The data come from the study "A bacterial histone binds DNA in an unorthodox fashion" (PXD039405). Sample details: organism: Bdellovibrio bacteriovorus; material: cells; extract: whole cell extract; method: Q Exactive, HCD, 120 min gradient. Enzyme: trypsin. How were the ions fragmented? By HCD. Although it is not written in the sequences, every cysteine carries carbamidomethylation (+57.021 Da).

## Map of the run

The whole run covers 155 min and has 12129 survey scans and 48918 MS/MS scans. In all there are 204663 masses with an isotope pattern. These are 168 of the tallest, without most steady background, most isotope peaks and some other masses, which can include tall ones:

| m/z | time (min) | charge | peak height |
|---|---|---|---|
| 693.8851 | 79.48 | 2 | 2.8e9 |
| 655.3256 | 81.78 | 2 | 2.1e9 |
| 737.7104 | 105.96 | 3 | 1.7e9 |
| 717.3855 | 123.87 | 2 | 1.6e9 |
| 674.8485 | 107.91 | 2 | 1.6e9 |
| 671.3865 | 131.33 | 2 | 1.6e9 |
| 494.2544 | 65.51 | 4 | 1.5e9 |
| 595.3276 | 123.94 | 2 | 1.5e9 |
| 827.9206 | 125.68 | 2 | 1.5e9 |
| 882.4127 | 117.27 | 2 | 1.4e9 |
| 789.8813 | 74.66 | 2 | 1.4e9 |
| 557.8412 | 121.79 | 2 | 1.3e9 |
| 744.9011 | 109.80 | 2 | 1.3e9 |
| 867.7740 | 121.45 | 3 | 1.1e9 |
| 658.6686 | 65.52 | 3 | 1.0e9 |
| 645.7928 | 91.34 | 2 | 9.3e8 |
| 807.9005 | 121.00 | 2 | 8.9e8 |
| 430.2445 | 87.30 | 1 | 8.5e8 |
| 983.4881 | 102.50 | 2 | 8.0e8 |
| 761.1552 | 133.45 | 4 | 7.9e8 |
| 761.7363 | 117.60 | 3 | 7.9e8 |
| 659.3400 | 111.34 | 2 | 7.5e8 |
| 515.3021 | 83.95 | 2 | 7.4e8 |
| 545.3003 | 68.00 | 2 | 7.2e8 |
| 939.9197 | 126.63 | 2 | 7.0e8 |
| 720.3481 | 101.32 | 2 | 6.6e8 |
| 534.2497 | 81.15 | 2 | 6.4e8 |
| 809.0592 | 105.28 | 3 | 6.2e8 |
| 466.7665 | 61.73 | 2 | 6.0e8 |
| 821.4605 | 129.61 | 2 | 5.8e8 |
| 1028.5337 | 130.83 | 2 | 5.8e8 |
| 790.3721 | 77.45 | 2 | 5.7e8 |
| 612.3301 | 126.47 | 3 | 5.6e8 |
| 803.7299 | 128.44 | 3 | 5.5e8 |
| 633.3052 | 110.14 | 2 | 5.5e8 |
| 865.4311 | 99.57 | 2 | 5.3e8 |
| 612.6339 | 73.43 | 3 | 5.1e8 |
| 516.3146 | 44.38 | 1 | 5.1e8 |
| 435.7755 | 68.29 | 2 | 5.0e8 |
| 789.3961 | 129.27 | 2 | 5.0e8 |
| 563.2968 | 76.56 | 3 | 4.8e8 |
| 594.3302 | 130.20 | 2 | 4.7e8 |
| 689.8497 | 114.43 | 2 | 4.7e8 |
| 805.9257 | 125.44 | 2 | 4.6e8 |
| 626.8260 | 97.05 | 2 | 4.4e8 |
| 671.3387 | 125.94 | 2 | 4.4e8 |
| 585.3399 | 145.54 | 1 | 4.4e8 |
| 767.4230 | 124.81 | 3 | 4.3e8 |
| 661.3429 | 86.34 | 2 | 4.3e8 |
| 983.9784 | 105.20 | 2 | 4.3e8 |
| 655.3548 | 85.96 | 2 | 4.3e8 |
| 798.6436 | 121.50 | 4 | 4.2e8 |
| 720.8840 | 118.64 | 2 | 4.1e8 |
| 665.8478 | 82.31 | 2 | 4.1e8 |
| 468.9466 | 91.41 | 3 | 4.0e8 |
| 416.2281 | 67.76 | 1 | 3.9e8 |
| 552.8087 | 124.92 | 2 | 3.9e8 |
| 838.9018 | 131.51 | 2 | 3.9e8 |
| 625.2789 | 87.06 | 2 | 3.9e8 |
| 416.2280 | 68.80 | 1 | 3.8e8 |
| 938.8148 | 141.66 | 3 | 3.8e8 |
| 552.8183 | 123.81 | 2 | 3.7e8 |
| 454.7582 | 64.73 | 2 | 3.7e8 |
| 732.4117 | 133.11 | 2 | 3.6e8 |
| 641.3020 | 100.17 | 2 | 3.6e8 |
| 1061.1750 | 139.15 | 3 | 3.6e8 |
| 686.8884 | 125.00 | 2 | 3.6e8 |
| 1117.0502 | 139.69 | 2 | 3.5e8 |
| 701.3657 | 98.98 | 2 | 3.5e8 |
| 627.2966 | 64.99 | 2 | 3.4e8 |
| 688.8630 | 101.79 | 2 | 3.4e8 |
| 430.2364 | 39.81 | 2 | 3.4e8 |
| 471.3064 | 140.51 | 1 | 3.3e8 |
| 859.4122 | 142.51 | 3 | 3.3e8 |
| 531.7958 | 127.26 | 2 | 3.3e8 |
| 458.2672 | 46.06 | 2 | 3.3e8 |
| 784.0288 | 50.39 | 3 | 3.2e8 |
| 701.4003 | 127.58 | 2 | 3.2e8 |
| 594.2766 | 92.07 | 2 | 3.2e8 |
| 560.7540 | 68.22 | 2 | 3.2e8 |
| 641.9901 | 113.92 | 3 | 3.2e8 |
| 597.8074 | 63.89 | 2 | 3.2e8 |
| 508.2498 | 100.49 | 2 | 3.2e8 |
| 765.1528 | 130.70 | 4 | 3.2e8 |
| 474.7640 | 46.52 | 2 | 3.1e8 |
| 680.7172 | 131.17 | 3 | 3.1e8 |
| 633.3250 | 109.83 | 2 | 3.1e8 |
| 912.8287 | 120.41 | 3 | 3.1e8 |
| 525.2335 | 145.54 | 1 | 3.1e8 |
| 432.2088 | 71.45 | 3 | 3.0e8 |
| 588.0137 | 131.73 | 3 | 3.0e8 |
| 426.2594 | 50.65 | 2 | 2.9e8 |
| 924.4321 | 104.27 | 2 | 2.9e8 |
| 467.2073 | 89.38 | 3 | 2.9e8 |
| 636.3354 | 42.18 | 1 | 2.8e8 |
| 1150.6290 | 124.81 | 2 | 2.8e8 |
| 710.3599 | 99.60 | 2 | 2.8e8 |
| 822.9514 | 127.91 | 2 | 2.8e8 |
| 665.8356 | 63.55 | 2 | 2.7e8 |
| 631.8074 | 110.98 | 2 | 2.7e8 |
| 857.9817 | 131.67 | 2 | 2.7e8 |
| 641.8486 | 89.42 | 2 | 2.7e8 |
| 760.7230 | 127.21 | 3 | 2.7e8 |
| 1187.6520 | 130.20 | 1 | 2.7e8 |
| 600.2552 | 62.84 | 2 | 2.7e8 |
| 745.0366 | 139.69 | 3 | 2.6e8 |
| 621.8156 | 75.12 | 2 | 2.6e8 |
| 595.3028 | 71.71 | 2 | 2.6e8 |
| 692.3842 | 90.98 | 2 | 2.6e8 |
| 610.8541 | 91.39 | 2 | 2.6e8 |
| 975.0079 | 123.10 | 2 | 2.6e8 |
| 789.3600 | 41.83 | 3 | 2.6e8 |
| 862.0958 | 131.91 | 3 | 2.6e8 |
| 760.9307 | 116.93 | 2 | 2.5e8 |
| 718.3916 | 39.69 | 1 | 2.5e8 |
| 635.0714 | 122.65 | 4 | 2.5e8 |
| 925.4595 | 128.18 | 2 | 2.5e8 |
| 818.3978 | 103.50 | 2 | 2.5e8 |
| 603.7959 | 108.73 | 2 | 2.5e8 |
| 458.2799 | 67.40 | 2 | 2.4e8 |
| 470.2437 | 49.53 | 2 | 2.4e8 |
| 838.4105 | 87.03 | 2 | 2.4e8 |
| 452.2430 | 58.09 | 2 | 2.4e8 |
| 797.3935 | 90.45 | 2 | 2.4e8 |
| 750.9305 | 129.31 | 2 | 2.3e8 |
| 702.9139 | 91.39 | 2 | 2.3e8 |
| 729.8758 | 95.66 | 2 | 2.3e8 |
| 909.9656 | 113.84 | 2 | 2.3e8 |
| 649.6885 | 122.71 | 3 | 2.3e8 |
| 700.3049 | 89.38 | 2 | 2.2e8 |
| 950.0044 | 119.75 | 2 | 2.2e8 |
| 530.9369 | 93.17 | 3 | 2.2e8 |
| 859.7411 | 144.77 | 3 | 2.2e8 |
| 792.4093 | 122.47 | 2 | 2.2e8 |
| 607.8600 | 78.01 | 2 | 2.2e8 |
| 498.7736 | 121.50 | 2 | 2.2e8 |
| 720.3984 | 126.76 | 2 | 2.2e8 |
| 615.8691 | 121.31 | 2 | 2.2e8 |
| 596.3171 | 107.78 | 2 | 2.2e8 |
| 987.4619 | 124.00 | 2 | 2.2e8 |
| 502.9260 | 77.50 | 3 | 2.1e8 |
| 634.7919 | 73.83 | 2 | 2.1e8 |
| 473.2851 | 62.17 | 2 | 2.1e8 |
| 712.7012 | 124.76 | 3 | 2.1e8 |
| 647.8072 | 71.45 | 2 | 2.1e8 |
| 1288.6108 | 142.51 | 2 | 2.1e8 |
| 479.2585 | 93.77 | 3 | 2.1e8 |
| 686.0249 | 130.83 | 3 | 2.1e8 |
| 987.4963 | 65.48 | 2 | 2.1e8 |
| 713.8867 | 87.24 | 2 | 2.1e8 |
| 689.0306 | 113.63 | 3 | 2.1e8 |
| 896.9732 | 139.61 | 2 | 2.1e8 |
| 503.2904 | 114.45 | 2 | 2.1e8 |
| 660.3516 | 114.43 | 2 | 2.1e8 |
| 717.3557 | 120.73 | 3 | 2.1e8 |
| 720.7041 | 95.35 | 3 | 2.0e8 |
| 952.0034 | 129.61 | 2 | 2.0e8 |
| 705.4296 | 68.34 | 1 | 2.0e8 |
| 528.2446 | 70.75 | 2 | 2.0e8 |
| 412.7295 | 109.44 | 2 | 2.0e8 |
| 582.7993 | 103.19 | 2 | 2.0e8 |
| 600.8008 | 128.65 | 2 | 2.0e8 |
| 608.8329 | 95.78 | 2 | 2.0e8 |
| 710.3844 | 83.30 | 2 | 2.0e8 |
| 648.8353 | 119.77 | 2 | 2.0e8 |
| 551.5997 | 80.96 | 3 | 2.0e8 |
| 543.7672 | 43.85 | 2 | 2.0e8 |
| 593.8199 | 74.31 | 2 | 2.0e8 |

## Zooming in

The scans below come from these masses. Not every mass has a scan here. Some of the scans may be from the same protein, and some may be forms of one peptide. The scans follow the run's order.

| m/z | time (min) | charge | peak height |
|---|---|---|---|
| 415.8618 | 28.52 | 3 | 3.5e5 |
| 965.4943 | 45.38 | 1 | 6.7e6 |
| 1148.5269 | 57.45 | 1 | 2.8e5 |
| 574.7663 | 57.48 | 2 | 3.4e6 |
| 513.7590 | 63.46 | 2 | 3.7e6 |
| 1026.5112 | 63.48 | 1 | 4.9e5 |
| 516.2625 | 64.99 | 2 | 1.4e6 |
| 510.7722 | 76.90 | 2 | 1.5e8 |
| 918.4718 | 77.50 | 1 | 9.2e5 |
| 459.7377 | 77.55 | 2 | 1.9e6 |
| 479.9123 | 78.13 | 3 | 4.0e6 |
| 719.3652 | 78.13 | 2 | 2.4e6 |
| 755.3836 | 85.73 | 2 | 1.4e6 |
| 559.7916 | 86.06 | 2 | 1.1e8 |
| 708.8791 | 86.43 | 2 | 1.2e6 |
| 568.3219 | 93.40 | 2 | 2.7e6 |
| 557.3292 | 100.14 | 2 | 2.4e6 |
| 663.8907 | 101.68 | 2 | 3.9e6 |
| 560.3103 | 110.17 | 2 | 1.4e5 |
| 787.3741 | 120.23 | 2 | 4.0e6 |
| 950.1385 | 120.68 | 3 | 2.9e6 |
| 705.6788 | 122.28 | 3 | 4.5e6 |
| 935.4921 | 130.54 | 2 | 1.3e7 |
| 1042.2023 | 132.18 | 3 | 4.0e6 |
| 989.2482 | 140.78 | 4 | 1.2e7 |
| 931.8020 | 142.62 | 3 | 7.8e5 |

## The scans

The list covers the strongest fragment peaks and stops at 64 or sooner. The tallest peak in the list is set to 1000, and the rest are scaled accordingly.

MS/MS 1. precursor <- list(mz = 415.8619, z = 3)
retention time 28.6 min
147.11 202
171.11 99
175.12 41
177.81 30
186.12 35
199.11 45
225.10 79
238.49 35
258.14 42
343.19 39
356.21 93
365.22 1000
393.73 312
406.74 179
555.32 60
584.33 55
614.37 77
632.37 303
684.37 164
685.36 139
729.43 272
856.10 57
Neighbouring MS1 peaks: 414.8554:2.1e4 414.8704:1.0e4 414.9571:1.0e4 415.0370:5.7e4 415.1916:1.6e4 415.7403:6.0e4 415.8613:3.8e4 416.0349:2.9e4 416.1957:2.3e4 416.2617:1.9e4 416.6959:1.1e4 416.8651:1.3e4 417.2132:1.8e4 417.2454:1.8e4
ID: no peptide assigned

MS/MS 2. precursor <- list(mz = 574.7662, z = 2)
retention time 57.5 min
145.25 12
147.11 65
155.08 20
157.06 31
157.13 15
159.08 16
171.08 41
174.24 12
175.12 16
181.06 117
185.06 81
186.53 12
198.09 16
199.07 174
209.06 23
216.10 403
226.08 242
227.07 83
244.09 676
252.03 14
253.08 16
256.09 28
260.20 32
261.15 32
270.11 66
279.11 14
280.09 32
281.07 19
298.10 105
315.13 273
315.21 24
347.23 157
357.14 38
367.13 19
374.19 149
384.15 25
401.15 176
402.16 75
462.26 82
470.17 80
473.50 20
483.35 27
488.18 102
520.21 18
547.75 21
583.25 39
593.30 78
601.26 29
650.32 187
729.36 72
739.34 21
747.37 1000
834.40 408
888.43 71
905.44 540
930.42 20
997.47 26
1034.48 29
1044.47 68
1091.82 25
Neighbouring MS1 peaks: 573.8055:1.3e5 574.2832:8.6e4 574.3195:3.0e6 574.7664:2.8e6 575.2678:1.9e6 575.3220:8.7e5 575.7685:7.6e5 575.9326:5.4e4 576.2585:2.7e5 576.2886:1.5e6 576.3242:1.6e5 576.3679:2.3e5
ID: NEASPGMDSLK
How sure: 0.99
Other contenders: none close
Source protein: Outer membrane protein beta-barrel domain-containing protein (Bd1815, Q6MM32)
Identified fragments: 747.37: y7, 244.09: b2, 905.44: y9, 834.40: y8, 216.10: a2, 315.13: b3, 226.08: b2-18, 650.32: y6, 401.15: int(PGMD), 347.23: y3, 374.19: y7^2, 298.10: b3-17, 488.18: int(PGMDS), 227.07: b2-17, 462.26: y4, 593.30: y5, 402.16: b4, 729.36: y7-18, 147.11: y1, 260.20: y2, 601.26: int(PGMDSL), 1034.48: y10, 384.15: b4-18, 155.08: int(PG), 159.08: int(AS)

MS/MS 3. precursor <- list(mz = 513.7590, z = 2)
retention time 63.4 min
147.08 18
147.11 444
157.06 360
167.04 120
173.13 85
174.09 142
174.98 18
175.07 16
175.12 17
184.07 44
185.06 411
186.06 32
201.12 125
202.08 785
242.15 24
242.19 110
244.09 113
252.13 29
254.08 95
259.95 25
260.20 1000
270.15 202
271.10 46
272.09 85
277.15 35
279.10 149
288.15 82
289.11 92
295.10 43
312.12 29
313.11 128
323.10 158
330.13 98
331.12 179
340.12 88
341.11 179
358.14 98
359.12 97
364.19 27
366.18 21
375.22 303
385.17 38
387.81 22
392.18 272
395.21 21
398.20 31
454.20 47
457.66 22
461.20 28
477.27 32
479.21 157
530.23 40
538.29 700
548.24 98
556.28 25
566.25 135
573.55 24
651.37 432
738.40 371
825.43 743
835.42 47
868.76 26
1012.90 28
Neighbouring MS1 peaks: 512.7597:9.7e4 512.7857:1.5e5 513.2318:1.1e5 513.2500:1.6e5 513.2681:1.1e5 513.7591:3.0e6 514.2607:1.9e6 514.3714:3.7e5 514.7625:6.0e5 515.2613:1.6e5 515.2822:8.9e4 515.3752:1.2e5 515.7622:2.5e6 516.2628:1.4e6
ID: SNSSIYDIK
How sure: 0.99
Other contenders: none close
Source protein: Outer membrane protein beta-barrel domain-containing protein (Bd1815, Q6MM32)
Identified fragments: 260.20: y2, 202.08: b2, 825.43: y7, 538.29: y4, 147.11: y1, 651.37: y5, 185.06: b2-17, 738.40: y6, 157.06: int(SS-18), 375.22: y3, 392.18: int(IYD), 270.15: int(SSI-18), 479.21: int(SIYD), 279.10: int(YD), 174.09: a2, 201.12: int(SI), 242.19: y2-18, 358.14: b4-18, 359.12: b4-17, 289.11: b3, 272.09: b3-17, 173.13: int(SI-28), 288.15: int(SSI), 271.10: b3-18, 184.07: b2-18, 277.15: int(IY), 186.06: b2-17 iso1, 364.19: int(SIY), 147.08: int(SS-28), 175.07: int(SS)

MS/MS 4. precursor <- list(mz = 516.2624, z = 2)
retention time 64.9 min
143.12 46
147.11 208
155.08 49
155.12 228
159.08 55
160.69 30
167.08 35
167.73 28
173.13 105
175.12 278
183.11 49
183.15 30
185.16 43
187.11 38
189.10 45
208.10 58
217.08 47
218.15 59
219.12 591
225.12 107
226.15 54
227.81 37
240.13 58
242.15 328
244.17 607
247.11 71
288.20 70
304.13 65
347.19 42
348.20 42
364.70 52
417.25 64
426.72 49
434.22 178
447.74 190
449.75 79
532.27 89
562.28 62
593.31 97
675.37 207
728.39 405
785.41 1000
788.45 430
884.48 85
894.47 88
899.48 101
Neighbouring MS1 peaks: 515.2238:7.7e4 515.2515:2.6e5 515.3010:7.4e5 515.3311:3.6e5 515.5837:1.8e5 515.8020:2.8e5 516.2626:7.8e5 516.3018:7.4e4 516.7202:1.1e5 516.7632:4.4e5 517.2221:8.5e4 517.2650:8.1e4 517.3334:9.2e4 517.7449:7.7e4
ID: M[Oxidation]VGPVDEIR
How sure: 0.99
Other contenders: none close
Source protein: AsmA-like C-terminal domain-containing protein (Bd2199, Q6ML23)
Identified fragments: 785.41: y7, 219.12: a2, 728.39: y6, 175.12: y1, 532.27: y4, 884.48: y8, 247.11: b2, 288.20: y2, 304.13: b3, 417.25: y3, 240.13: b3-64, 364.70: y6^2, 155.08: int(GP), 183.11: b2-64

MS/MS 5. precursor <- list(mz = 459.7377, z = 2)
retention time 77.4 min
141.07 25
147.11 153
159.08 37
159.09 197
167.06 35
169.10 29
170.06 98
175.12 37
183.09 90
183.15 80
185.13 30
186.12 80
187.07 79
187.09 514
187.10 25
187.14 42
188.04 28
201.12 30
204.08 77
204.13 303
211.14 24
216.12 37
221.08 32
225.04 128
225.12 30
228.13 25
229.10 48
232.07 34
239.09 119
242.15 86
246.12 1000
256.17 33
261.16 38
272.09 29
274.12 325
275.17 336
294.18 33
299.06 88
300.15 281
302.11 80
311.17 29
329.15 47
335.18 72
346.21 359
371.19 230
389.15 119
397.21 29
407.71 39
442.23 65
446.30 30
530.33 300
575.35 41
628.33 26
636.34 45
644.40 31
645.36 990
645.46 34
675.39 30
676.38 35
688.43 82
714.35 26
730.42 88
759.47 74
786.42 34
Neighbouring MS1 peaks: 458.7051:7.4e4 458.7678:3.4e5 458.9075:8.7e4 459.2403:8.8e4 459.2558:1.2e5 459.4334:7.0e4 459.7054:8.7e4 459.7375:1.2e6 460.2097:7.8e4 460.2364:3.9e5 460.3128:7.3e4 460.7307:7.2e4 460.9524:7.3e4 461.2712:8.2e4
ID: SWDALAAGK
How sure: 0.99
Other contenders: none close
Source protein: DUF3108 domain-containing protein (Bd2103, Q6MLB1)
Identified fragments: 246.12: a2, 645.36: y7, 346.21: y4, 275.17: y3, 274.12: b2, 204.13: y2, 530.33: y6, 300.15: int(DAL), 371.19: int(DALA), 159.09: immonium W, 147.11: y1, 389.15: b3, 186.12: y2-18, 302.11: int(WD), 187.07: int(DA), 407.71: y8-17^2, 256.17: int(ALA), 185.13: int(AL), 628.33: y7-17, 187.10: y2-17

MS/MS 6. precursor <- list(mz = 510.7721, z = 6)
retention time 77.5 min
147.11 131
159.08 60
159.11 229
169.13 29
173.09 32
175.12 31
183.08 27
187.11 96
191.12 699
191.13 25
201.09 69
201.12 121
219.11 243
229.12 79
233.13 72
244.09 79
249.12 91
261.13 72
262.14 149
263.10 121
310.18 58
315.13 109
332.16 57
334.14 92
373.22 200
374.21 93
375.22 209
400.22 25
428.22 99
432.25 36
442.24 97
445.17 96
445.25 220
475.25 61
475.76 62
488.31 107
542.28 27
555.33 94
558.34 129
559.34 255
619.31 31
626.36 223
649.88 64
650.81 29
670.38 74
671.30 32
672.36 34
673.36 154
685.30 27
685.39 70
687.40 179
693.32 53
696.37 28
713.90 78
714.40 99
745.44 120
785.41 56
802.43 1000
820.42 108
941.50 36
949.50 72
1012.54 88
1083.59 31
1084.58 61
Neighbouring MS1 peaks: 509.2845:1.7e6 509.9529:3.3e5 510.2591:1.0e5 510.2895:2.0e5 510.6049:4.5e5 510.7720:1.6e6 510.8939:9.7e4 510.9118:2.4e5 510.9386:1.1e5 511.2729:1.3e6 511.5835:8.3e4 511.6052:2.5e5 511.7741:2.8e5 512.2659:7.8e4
ID: unknown

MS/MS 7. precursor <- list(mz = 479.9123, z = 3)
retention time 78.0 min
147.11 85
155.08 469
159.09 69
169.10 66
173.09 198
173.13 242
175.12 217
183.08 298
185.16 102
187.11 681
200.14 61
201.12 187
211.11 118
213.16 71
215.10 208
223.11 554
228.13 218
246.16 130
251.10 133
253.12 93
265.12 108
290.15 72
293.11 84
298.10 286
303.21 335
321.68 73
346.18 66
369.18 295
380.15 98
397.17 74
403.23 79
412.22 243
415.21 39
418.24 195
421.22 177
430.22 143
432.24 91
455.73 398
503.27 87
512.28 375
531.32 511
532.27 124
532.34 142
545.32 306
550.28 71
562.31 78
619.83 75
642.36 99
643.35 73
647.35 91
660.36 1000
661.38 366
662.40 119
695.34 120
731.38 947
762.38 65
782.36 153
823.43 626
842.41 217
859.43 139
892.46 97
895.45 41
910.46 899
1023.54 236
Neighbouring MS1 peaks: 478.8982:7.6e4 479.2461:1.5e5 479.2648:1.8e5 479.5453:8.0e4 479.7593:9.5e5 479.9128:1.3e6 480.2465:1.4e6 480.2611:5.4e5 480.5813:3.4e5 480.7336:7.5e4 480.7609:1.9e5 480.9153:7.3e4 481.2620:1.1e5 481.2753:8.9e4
ID: EADVLSYEIDRK
How sure: 0.99
Other contenders: none close
Source protein: DUF3108 domain-containing protein (Bd2103, Q6MLB1)
Identified fragments: 660.36: y5, 910.46: y7, 187.11: int(DV-28), 823.43: y6, 223.11: int(SY-28), 531.32: y4, 455.73: y7^2, 512.28: y8^2, 303.21: y2, 183.08: b2-18, 298.10: b3-18, 412.22: y6^2, 173.13: int(LS-28), 1023.54: y8, 215.10: int(DV), 173.09: a2, 418.24: y3, 201.12: int(LS), 251.10: int(SY), 265.12: int(YE-28), 185.16: int(VL-28), 642.36: y5-18, 380.15: int(SYE), 892.46: y7-18, 503.27: y8-18^2, 147.11: y1, 293.11: int(YE), 397.17: b4-18, 321.68: y5-18^2, 643.35: y5-17, 213.16: int(VL)

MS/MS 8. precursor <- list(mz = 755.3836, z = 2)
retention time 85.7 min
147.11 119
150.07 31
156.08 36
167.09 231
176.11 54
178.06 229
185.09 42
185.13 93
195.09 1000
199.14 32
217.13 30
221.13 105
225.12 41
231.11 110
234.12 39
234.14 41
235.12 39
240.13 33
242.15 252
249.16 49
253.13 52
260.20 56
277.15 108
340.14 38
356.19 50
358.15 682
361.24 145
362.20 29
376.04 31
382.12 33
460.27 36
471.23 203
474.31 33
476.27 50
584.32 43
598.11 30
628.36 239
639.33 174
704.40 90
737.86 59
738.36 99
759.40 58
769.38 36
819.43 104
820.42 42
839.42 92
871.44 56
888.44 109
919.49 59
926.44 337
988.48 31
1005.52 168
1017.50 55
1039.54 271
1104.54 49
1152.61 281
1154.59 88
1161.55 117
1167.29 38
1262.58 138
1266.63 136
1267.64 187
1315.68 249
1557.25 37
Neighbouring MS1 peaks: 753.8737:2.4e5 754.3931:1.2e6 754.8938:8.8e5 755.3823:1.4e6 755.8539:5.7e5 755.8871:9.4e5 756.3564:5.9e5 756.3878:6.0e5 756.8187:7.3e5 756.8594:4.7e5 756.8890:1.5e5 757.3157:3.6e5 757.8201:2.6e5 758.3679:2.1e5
ID: GHYLLSAEYDTLK
How sure: 0.99
Other contenders: none close
Source protein: Outer membrane protein beta-barrel domain-containing protein (Bd1815, Q6MM32)
Identified fragments: 195.09: b2, 358.15: b3, 926.44: y8, 1152.61: y10, 1039.54: y9, 1315.68: y11, 167.09: a2, 471.23: b4, 639.33: y5, 361.24: y3, 147.11: y1, 277.15: int(YL), 839.42: y7, 260.20: y2, 871.44: b8, 476.27: y4, 249.16: int(YL-28), 584.32: b5, 340.14: b3-18
Probably mixed in: FTTGSEEMPAALEK [z=2] - 460.27: y4, 628.36: y6, 759.40: y7, 888.44: y8

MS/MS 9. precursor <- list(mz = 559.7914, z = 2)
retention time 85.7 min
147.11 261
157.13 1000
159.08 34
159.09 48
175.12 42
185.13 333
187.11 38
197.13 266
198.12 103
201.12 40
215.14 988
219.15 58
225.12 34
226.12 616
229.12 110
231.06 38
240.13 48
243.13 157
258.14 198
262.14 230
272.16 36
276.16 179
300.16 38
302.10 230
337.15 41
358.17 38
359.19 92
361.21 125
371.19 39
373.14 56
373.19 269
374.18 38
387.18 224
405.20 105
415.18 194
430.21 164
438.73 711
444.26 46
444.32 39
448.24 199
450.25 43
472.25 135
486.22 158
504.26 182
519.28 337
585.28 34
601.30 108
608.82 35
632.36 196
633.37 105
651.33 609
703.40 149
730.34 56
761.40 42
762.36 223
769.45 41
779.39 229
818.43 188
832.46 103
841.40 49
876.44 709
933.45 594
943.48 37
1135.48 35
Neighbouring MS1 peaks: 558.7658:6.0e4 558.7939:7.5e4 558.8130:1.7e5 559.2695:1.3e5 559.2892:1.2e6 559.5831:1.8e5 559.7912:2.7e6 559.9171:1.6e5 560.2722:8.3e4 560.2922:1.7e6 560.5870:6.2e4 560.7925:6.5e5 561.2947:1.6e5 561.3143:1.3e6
ID: ELPQFVEEK
How sure: 0.99
Other contenders: none close
Source protein: AsmA-like C-terminal domain-containing protein (Bd2199, Q6ML23)
Identified fragments: 215.14: a2, 438.73: y7^2, 876.44: y7, 226.12: int(PQ), 651.33: y5, 373.19: int(PQF), 147.11: y1, 779.39: y6, 387.18: y3-18, 762.36: y6-17, 258.14: y2-18, 504.26: y4, 276.16: y2, 430.21: y7-17^2, 243.13: b2, 472.25: int(PQFV), 229.12: int(VE), 405.20: y3, 198.12: int(PQ-28), 730.34: int(PQFVEE), 201.12: int(VE-28), 225.12: b2-18

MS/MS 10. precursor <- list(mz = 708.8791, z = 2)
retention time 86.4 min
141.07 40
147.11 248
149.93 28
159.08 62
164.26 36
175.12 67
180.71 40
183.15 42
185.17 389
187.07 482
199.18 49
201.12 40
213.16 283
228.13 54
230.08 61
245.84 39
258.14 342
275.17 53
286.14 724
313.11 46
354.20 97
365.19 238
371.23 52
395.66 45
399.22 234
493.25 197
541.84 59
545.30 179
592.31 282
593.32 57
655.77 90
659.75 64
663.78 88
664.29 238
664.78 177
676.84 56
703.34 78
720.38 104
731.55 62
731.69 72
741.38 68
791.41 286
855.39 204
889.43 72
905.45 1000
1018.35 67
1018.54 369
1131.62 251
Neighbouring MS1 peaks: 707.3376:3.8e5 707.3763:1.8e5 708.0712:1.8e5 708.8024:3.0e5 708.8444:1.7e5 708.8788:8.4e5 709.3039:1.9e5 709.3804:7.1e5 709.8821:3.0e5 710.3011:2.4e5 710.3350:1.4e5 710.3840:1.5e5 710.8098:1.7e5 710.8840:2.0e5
ID: GEVLLNAQVQSMK
How sure: 0.99
Other contenders: none close
Source protein: AsmA-like C-terminal domain-containing protein (Bd2199, Q6ML23)
Identified fragments: 905.45: y8, 286.14: b3, 187.07: b2, 185.17: int(VL-28), 1018.54: y9, 258.14: a3, 791.41: y7, 213.16: int(VL), 592.31: y5, 1131.62: y10, 147.11: y1, 365.19: y3, 399.22: b4, 493.25: y4, 720.38: y6, 703.34: y6-17, 159.08: a2, 228.13: int(LN), 371.23: a4

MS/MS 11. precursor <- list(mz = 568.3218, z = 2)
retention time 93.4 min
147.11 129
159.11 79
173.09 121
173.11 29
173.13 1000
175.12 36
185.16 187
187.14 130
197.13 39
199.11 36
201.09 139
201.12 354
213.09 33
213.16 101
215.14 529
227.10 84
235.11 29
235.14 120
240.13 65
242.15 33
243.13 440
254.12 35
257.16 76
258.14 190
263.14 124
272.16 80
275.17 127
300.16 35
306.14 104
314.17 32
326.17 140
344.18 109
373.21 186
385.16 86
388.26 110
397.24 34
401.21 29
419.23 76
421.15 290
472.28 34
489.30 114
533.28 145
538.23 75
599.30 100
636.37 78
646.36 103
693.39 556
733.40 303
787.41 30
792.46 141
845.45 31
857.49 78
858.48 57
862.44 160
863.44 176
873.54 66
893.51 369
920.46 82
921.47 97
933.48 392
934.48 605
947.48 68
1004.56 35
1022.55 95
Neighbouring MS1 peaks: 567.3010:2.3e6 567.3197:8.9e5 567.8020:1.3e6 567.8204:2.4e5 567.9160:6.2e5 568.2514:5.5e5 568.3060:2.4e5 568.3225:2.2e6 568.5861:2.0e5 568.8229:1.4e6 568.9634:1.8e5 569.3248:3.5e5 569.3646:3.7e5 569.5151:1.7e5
ID: LETVGFTLQK
How sure: 0.99
Other contenders: none close
Source protein: DUF3108 domain-containing protein (Bd2103, Q6MLB1)
Identified fragments: 693.39: y6, 215.14: a2, 243.13: b2, 893.51: y8, 258.14: y2-17, 792.46: y7, 326.17: b3-18, 147.11: y1, 275.17: y2, 489.30: y4, 388.26: y3, 344.18: b3, 306.14: int(GFT), 1022.55: y9, 636.37: y5, 257.16: y2-18, 472.28: y4-17

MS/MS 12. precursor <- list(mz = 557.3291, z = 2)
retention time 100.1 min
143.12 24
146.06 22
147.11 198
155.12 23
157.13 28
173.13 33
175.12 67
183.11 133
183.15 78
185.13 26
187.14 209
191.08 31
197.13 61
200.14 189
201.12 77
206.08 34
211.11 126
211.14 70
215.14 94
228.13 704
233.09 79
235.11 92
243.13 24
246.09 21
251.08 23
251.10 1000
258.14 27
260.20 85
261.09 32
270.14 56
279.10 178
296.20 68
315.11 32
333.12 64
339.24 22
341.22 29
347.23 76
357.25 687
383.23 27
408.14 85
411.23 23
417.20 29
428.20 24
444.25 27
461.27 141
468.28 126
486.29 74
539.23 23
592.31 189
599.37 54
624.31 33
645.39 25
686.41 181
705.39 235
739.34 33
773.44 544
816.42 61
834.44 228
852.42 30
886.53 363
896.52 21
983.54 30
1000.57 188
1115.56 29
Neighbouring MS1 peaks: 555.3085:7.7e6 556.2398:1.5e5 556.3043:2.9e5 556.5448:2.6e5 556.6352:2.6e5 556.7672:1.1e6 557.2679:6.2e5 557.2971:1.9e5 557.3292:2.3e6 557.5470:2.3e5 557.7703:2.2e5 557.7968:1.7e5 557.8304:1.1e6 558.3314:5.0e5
ID: INISSIEPLK
How sure: 0.99
Other contenders: none close
Source protein: AsmA-like C-terminal domain-containing protein (Bd2199, Q6ML23)
Identified fragments: 228.13: b2, 357.25: y3, 773.44: y7, 886.53: y8, 147.11: y1, 200.14: a2, 1000.57: y9, 686.41: y6, 183.11: int(IS-18), 211.11: b2-17, 468.28: y4-18, 215.14: int(IE-28), 260.20: y2, 183.15: int(PL-28), 201.12: int(IS), 486.29: y4, 211.14: int(PL), 599.37: y5, 173.13: int(IS-28), 983.54: y9-17, 417.20: int(SSIE), 341.22: b3, 243.13: int(IE), 411.23: b4-17, 339.24: y3-18

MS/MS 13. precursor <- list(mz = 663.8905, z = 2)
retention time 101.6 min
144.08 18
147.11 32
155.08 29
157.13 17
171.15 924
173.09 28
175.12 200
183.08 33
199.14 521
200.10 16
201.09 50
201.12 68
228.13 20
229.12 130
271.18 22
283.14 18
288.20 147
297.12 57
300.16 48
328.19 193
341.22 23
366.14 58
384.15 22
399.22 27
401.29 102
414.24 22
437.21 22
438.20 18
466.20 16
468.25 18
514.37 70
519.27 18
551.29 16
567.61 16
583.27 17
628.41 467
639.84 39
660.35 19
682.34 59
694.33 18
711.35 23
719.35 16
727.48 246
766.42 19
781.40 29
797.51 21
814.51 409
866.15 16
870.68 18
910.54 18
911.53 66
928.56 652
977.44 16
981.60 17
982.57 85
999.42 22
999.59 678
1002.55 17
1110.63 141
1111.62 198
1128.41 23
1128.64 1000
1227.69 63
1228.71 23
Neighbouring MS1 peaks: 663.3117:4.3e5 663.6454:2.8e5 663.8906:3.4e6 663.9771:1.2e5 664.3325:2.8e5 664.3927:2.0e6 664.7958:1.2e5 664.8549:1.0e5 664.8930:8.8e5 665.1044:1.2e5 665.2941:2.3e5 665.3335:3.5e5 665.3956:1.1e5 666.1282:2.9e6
ID: VVEANSVNLILR
How sure: 0.99
Other contenders: none close
Source protein: AsmA-like C-terminal domain-containing protein (Bd2199, Q6ML23)
Identified fragments: 1128.64: y10, 171.15: a2, 999.59: y9, 928.56: y8, 199.14: b2, 628.41: y5, 814.51: y7, 727.48: y6, 175.12: y1, 328.19: b3, 288.20: y2, 1110.63: y10-18, 229.12: int(VE), 401.29: y3, 982.57: y9-17, 514.37: y4, 201.12: int(VE-28), 911.53: y8-17, 682.34: b7-17, 201.09: int(EA), 300.16: int(VEA), 183.08: int(EA-18), 173.09: int(EA-28), 399.22: b4, 341.22: int(NLI), 271.18: y2-17, 228.13: int(NL), 910.54: y8-18, 583.27: b6-17

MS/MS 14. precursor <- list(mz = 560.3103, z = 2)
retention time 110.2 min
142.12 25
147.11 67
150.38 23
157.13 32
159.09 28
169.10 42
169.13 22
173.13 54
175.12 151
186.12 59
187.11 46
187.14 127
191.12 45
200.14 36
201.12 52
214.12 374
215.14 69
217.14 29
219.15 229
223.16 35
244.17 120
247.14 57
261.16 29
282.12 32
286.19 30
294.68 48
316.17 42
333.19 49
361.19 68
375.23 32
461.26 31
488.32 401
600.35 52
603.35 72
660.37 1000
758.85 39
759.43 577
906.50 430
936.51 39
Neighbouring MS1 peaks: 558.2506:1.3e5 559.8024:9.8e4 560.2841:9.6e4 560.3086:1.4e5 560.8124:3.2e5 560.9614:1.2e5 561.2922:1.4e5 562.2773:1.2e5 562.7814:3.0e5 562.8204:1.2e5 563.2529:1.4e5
ID: GGVFVGDLSLR
How sure: 0.99
Other contenders: none close
Source protein: AsmA-like C-terminal domain-containing protein (Bd2199, Q6ML23)
Identified fragments: 660.37: y6, 759.43: y7, 906.50: y8, 488.32: y4, 214.12: b3, 219.15: int(VF-28), 175.12: y1, 603.35: y5, 361.19: b4, 186.12: a3, 247.14: int(VF), 173.13: int(LS-28), 201.12: int(LS), 333.19: a4, 375.23: y3

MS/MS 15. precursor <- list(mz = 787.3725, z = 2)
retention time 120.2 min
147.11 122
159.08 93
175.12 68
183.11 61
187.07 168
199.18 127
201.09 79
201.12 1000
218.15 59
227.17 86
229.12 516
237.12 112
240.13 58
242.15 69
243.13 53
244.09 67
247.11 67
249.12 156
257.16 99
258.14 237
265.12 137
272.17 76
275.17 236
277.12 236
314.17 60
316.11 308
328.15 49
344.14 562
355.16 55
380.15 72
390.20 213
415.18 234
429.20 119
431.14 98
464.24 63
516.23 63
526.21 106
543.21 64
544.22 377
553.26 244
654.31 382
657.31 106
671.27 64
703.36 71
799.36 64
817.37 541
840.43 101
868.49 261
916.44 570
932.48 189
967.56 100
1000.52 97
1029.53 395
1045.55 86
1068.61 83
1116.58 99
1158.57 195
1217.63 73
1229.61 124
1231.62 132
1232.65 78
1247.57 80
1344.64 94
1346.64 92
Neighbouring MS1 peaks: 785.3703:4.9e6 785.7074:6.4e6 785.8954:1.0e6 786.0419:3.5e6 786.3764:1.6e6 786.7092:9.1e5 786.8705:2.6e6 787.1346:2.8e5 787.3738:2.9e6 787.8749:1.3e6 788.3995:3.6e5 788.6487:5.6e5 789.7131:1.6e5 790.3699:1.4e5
ID: DLDAEIVYTYDQK at M+1
How sure: 0.90
Other contenders: none close
Source protein: DUF3108 domain-containing protein (Bd2103, Q6MLB1)
Identified fragments: 201.12: a2, 916.44: y7, 344.14: b3, 817.37: y6, 229.12: b2, 1029.53: y8, 654.31: y5, 544.22: b5, 316.11: int(DAE), 553.26: y4, 258.14: y2-17, 275.17: y2, 415.18: b4, 390.20: y3, 1158.57: y9, 187.07: int(DA), 265.12: int(YT), 1229.61: y10, 147.11: y1, 429.20: int(LDAE), 237.12: int(YT-28), 526.21: b5-18, 657.31: b6, 257.16: y2-18, 1344.64: y11, 159.08: int(DA-28), 201.09: int(AE), 380.15: int(TYD), 244.09: int(DQ), 247.11: int(YT-18), 543.21: int(YTYD), 799.36: y6-18, 516.23: a5, 243.13: int(EI)

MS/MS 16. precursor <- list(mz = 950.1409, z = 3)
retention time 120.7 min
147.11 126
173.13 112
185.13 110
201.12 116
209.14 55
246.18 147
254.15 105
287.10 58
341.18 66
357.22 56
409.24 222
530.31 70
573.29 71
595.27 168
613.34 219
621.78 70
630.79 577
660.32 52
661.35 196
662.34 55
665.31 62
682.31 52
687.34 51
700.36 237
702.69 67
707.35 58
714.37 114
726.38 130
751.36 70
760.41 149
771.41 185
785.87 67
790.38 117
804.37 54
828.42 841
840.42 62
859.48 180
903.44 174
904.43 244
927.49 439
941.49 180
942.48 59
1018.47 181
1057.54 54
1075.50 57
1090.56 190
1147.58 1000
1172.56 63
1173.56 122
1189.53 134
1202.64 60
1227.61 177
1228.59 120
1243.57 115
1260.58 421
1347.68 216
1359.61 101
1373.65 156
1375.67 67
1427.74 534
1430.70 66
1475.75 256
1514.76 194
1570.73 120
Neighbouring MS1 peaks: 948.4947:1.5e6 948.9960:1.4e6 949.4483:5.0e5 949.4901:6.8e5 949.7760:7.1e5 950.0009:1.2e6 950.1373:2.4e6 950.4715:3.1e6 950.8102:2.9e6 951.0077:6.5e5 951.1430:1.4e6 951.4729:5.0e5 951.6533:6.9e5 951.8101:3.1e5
ID: KVETDSGSVDGNALGASIGYVGASGFYVK
How sure: 0.99
Other contenders: none close
Source protein: Outer membrane protein beta-barrel domain-containing protein (Bd1815, Q6MM32)
Identified fragments: 1147.58: y11, 828.42: y8, 630.79: b13^2, 927.49: y9, 1260.58: b13, 1475.75: y15, 700.36: y6, 409.24: y3, 613.34: y5, 1347.68: y13, 1090.56: y10, 771.41: y7, 1018.47: b10, 903.44: b9, 595.27: b12^2, 1373.65: b14, 246.18: y2, 1189.53: b12, 147.11: y1, 1570.73: b17-18, 201.12: int(SI), 1243.57: b13-17, 173.13: int(SI-28), 573.29: b5, 621.78: b13-18^2, 751.36: b16^2, 785.87: b17-18^2, 1430.70: b15, 287.10: int(DGN), 1075.50: b11, 357.22: b3, 1057.54: y22-18^2, 804.37: b8, 660.32: b6, 687.34: b14^2
Probably mixed in: IASLSPEDQVVVMQNLR [z=2] - 185.13: b2, 530.31: y4, 760.41: y6, 859.48: y7, 1427.74: y12, 1514.76: y13

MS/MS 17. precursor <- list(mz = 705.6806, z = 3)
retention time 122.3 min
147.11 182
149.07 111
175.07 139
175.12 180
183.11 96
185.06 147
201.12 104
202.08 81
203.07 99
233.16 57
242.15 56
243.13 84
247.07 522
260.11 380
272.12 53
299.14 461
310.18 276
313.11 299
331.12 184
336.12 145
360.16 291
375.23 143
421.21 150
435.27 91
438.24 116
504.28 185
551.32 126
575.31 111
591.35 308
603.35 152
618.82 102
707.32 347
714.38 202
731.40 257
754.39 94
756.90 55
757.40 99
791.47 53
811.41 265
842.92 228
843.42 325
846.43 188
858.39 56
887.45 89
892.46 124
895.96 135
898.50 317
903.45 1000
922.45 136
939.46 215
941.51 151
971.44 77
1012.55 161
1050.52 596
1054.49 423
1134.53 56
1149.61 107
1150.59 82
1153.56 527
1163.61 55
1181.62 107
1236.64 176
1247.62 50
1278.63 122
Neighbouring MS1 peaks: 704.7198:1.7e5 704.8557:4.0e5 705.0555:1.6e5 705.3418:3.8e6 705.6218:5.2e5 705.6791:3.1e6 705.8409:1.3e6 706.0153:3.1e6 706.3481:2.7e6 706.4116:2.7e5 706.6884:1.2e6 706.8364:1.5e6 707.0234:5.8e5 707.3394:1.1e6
ID: DSQVGDYLSHANLYLQYK at M+1
How sure: 0.99
Other contenders: none close
Source protein: AsmA-like C-terminal domain-containing protein (Bd2199, Q6ML23)
Identified fragments: 843.42: y14^2 iso1, 313.11: b3-18, 310.18: y2, 842.92: y14^2, 714.38: y5, 504.28: int(NLYL), 331.12: b3, 147.11: y1, 1236.64: y10, 1012.55: y8, 941.51: y7, 421.21: y3-17, 185.06: b2-18, 336.12: int(GDY), 175.07: a2, 551.32: y4, 892.46: y15^2, 438.24: y3, 575.31: y9^2, 1149.61: y9, 618.82: y10^2, 757.40: y12^2 iso1, 203.07: b2, 756.90: y12^2, 272.12: int(VGD)

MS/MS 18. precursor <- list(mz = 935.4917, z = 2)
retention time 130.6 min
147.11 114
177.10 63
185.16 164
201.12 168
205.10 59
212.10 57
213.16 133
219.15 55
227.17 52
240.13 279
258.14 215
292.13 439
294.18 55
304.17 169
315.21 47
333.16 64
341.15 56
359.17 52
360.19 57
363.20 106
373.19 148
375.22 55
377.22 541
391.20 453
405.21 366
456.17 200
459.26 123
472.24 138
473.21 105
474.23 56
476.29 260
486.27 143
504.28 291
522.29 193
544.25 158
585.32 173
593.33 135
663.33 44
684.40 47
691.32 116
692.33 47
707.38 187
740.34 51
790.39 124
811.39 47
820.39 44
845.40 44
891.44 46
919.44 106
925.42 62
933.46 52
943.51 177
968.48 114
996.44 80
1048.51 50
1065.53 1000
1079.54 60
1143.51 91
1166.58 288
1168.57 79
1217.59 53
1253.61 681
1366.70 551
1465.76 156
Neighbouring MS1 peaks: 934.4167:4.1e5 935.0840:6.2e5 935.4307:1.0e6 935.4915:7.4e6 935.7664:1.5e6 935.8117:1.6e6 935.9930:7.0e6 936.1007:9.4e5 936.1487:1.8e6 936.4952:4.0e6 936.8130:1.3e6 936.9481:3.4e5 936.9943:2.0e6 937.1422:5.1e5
ID: LSGFVLSTPNFNAFVEK
How sure: 0.99
Other contenders: none close
Source protein: DUF3108 domain-containing protein (Bd2103, Q6MLB1)
Identified fragments: 1065.53: y9, 1253.61: y11, 1366.70: y12, 377.22: a4, 391.20: int(SGFV), 292.13: int(SGF), 405.21: b4, 504.28: b5, 1166.58: y10, 240.13: b3-18, 476.29: a5, 258.14: b3, 522.29: y4, 707.38: y6, 304.17: int(GFV), 201.12: b2, 185.16: int(VL-28), 544.25: int(PNFNA), 1465.76: y13, 486.27: b5-18, 593.33: y5, 213.16: int(VL), 691.32: int(PNFNAF), 147.11: y1, 968.48: y8, 473.21: int(PNFN), 333.16: int(FNA), 177.10: int(GF-28), 205.10: int(GF), 212.10: int(PN), 375.22: y3, 359.17: int(PNF), 1048.51: y9-17

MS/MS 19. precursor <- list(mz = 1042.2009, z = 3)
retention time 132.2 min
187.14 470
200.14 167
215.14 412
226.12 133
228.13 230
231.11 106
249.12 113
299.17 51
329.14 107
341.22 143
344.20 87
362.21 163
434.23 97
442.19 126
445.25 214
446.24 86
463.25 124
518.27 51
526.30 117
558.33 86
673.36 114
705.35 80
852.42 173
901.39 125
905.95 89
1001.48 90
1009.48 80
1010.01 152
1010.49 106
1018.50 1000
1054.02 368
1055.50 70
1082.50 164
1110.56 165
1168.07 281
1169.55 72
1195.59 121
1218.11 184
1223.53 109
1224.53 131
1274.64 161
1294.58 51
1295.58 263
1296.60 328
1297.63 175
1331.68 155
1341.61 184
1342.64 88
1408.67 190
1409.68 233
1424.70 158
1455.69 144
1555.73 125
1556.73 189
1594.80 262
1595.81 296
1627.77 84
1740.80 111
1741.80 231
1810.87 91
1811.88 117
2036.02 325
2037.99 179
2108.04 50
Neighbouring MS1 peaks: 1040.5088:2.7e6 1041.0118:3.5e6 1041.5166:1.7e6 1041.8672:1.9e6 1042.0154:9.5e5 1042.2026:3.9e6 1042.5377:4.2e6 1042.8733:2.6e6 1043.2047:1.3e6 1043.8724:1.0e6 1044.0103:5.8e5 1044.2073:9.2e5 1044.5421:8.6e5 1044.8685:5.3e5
ID: TLFTLNVDLAPQTDGLQTLTEFRDTEGK at M+1
How sure: 0.98
Other contenders: none close
Source protein: DUF3108 domain-containing protein (Bd2103, Q6MLB1)
Identified fragments: 1018.50: y18^2, 187.14: a2, 215.14: b2, 1054.02: y19^2, 2036.02: y18, 1595.81: y14 iso1, 1168.07: y21^2, 1594.80: y14, 228.13: int(LN), 445.25: b4-18, 852.42: y7, 200.14: int(LN-28), 1110.56: y20^2, 1082.50: y9, 362.21: b3, 1274.64: y23^2, 1424.70: y12, 226.12: int(PQ), 442.19: int(PQTD), 463.25: b4, 1195.59: y10, 1811.88: y16 iso1, 673.36: b6-17, 249.12: int(FT), 329.14: int(NVD), 231.11: int(FT-18), 434.23: y4, 1810.87: y16, 905.95: y16^2, 344.20: b3-18, 558.33: b5-18, 1009.48: y18-18^2, 705.35: y6, 299.17: int(GLQ)

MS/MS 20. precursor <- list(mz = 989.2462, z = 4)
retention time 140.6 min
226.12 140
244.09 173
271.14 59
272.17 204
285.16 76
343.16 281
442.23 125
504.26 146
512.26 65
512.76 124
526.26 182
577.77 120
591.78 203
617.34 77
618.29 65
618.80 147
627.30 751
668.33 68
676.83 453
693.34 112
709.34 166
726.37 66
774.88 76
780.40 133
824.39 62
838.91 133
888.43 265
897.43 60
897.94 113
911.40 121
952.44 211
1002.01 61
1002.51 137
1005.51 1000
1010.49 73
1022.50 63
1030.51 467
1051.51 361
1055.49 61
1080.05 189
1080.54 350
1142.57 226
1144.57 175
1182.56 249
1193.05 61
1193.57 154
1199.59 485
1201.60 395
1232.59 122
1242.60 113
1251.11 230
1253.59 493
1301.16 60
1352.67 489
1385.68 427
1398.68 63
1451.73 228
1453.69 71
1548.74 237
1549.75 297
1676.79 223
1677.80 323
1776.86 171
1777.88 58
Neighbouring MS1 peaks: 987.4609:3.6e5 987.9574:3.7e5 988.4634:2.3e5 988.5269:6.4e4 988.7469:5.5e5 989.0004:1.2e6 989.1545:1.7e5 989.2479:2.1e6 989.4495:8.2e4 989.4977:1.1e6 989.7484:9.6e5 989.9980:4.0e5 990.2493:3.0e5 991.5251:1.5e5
ID: none found

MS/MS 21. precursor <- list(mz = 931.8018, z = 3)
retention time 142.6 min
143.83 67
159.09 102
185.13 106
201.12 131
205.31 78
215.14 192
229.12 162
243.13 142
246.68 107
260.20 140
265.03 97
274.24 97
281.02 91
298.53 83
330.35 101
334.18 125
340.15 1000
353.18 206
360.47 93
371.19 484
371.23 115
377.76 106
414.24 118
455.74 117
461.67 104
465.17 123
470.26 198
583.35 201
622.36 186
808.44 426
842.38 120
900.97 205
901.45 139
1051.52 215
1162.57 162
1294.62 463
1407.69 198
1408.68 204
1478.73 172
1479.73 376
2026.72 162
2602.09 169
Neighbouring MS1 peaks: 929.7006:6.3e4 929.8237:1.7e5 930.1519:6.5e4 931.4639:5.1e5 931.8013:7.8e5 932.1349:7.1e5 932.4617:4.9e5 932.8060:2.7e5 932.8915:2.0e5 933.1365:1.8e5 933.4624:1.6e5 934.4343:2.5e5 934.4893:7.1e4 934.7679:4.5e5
ID: ELQVIESMVGDIALDQDQWSFQIK at M+1
How sure: 0.90
Other contenders: none close
Source protein: AsmA-like C-terminal domain-containing protein (Bd2199, Q6ML23)
Identified fragments: 371.19: b3, 1294.62: y10, 808.44: y6, 1479.73: y12 iso1, 1051.52: y8, 353.18: b3-18, 1408.68: y11 iso1, 583.35: b5, 1407.69: y11, 470.26: b4, 215.14: a2, 622.36: y5, 1478.73: y12, 229.12: int(DI), 1162.57: y9-17, 243.13: b2, 260.20: y2, 201.12: int(DI-28), 371.23: y3-17, 185.13: int(IA), 159.09: immonium W

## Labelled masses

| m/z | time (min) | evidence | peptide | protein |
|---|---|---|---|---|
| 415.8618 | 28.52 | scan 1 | not assigned | - |
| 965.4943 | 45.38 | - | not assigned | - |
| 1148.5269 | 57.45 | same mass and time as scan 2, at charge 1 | NEASPGMDSLK | Outer membrane protein beta-barrel domain-containing protein (Q6MM32) |
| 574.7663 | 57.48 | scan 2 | NEASPGMDSLK | Outer membrane protein beta-barrel domain-containing protein (Q6MM32) |
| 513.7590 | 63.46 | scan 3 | SNSSIYDIK | Outer membrane protein beta-barrel domain-containing protein (Q6MM32) |
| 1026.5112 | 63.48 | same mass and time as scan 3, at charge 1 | SNSSIYDIK | Outer membrane protein beta-barrel domain-containing protein (Q6MM32) |
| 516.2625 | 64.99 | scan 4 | M[Oxidation]VGPVDEIR | AsmA-like C-terminal domain-containing protein (Q6ML23) |
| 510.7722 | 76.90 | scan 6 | not assigned | - |
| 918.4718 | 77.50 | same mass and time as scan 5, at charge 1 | SWDALAAGK | DUF3108 domain-containing protein (Q6MLB1) |
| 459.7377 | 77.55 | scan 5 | SWDALAAGK | DUF3108 domain-containing protein (Q6MLB1) |
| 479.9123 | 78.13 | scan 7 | EADVLSYEIDRK | DUF3108 domain-containing protein (Q6MLB1) |
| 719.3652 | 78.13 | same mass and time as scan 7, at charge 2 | EADVLSYEIDRK | DUF3108 domain-containing protein (Q6MLB1) |
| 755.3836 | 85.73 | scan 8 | GHYLLSAEYDTLK | Outer membrane protein beta-barrel domain-containing protein (Q6MM32) |
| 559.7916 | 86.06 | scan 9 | ELPQFVEEK | AsmA-like C-terminal domain-containing protein (Q6ML23) |
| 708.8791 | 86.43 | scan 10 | GEVLLNAQVQSMK | AsmA-like C-terminal domain-containing protein (Q6ML23) |
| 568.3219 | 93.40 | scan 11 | LETVGFTLQK | DUF3108 domain-containing protein (Q6MLB1) |
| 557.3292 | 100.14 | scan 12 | INISSIEPLK | AsmA-like C-terminal domain-containing protein (Q6ML23) |
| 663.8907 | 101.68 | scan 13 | VVEANSVNLILR | AsmA-like C-terminal domain-containing protein (Q6ML23) |
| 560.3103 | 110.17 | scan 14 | GGVFVGDLSLR | AsmA-like C-terminal domain-containing protein (Q6ML23) |
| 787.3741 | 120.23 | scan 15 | DLDAEIVYTYDQK at M+1 | DUF3108 domain-containing protein (Q6MLB1) |
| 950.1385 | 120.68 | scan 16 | KVETDSGSVDGNALGASIGYVGASGFYVK | Outer membrane protein beta-barrel domain-containing protein (Q6MM32) |
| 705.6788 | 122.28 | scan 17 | DSQVGDYLSHANLYLQYK at M+1 | AsmA-like C-terminal domain-containing protein (Q6ML23) |
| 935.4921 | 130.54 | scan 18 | LSGFVLSTPNFNAFVEK | DUF3108 domain-containing protein (Q6MLB1) |
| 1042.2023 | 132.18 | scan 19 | TLFTLNVDLAPQTDGLQTLTEFRDTEGK at M+1 | DUF3108 domain-containing protein (Q6MLB1) |
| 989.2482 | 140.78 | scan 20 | not assigned | - |
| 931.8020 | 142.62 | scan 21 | ELQVIESMVGDIALDQDQWSFQIK at M+1 | AsmA-like C-terminal domain-containing protein (Q6ML23) |

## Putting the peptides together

- Scans 2, 3, 8 and 16: 4 peptides of Outer membrane protein beta-barrel domain-containing protein (Bd1815, Q6MM32). These scans cover residues 52-60, 79-120 and 155-165 of its 179 residues.
- Scans 4, 9, 10, 12, 13, 14, 17 and 21: 8 peptides of AsmA-like C-terminal domain-containing protein (Bd2199, Q6ML23). These scans cover residues 123-134, 220-237, 311-319, 342-351, 418-441, 447-457, 537-549 and 640-648 of its 651 residues.
- Scans 5, 7, 11, 15, 18 and 19: 6 peptides of DUF3108 domain-containing protein (Bd2103, Q6MLB1). These scans cover residues 51-78, 89-100, 133-158, 170-179 and 239-251 of its 255 residues.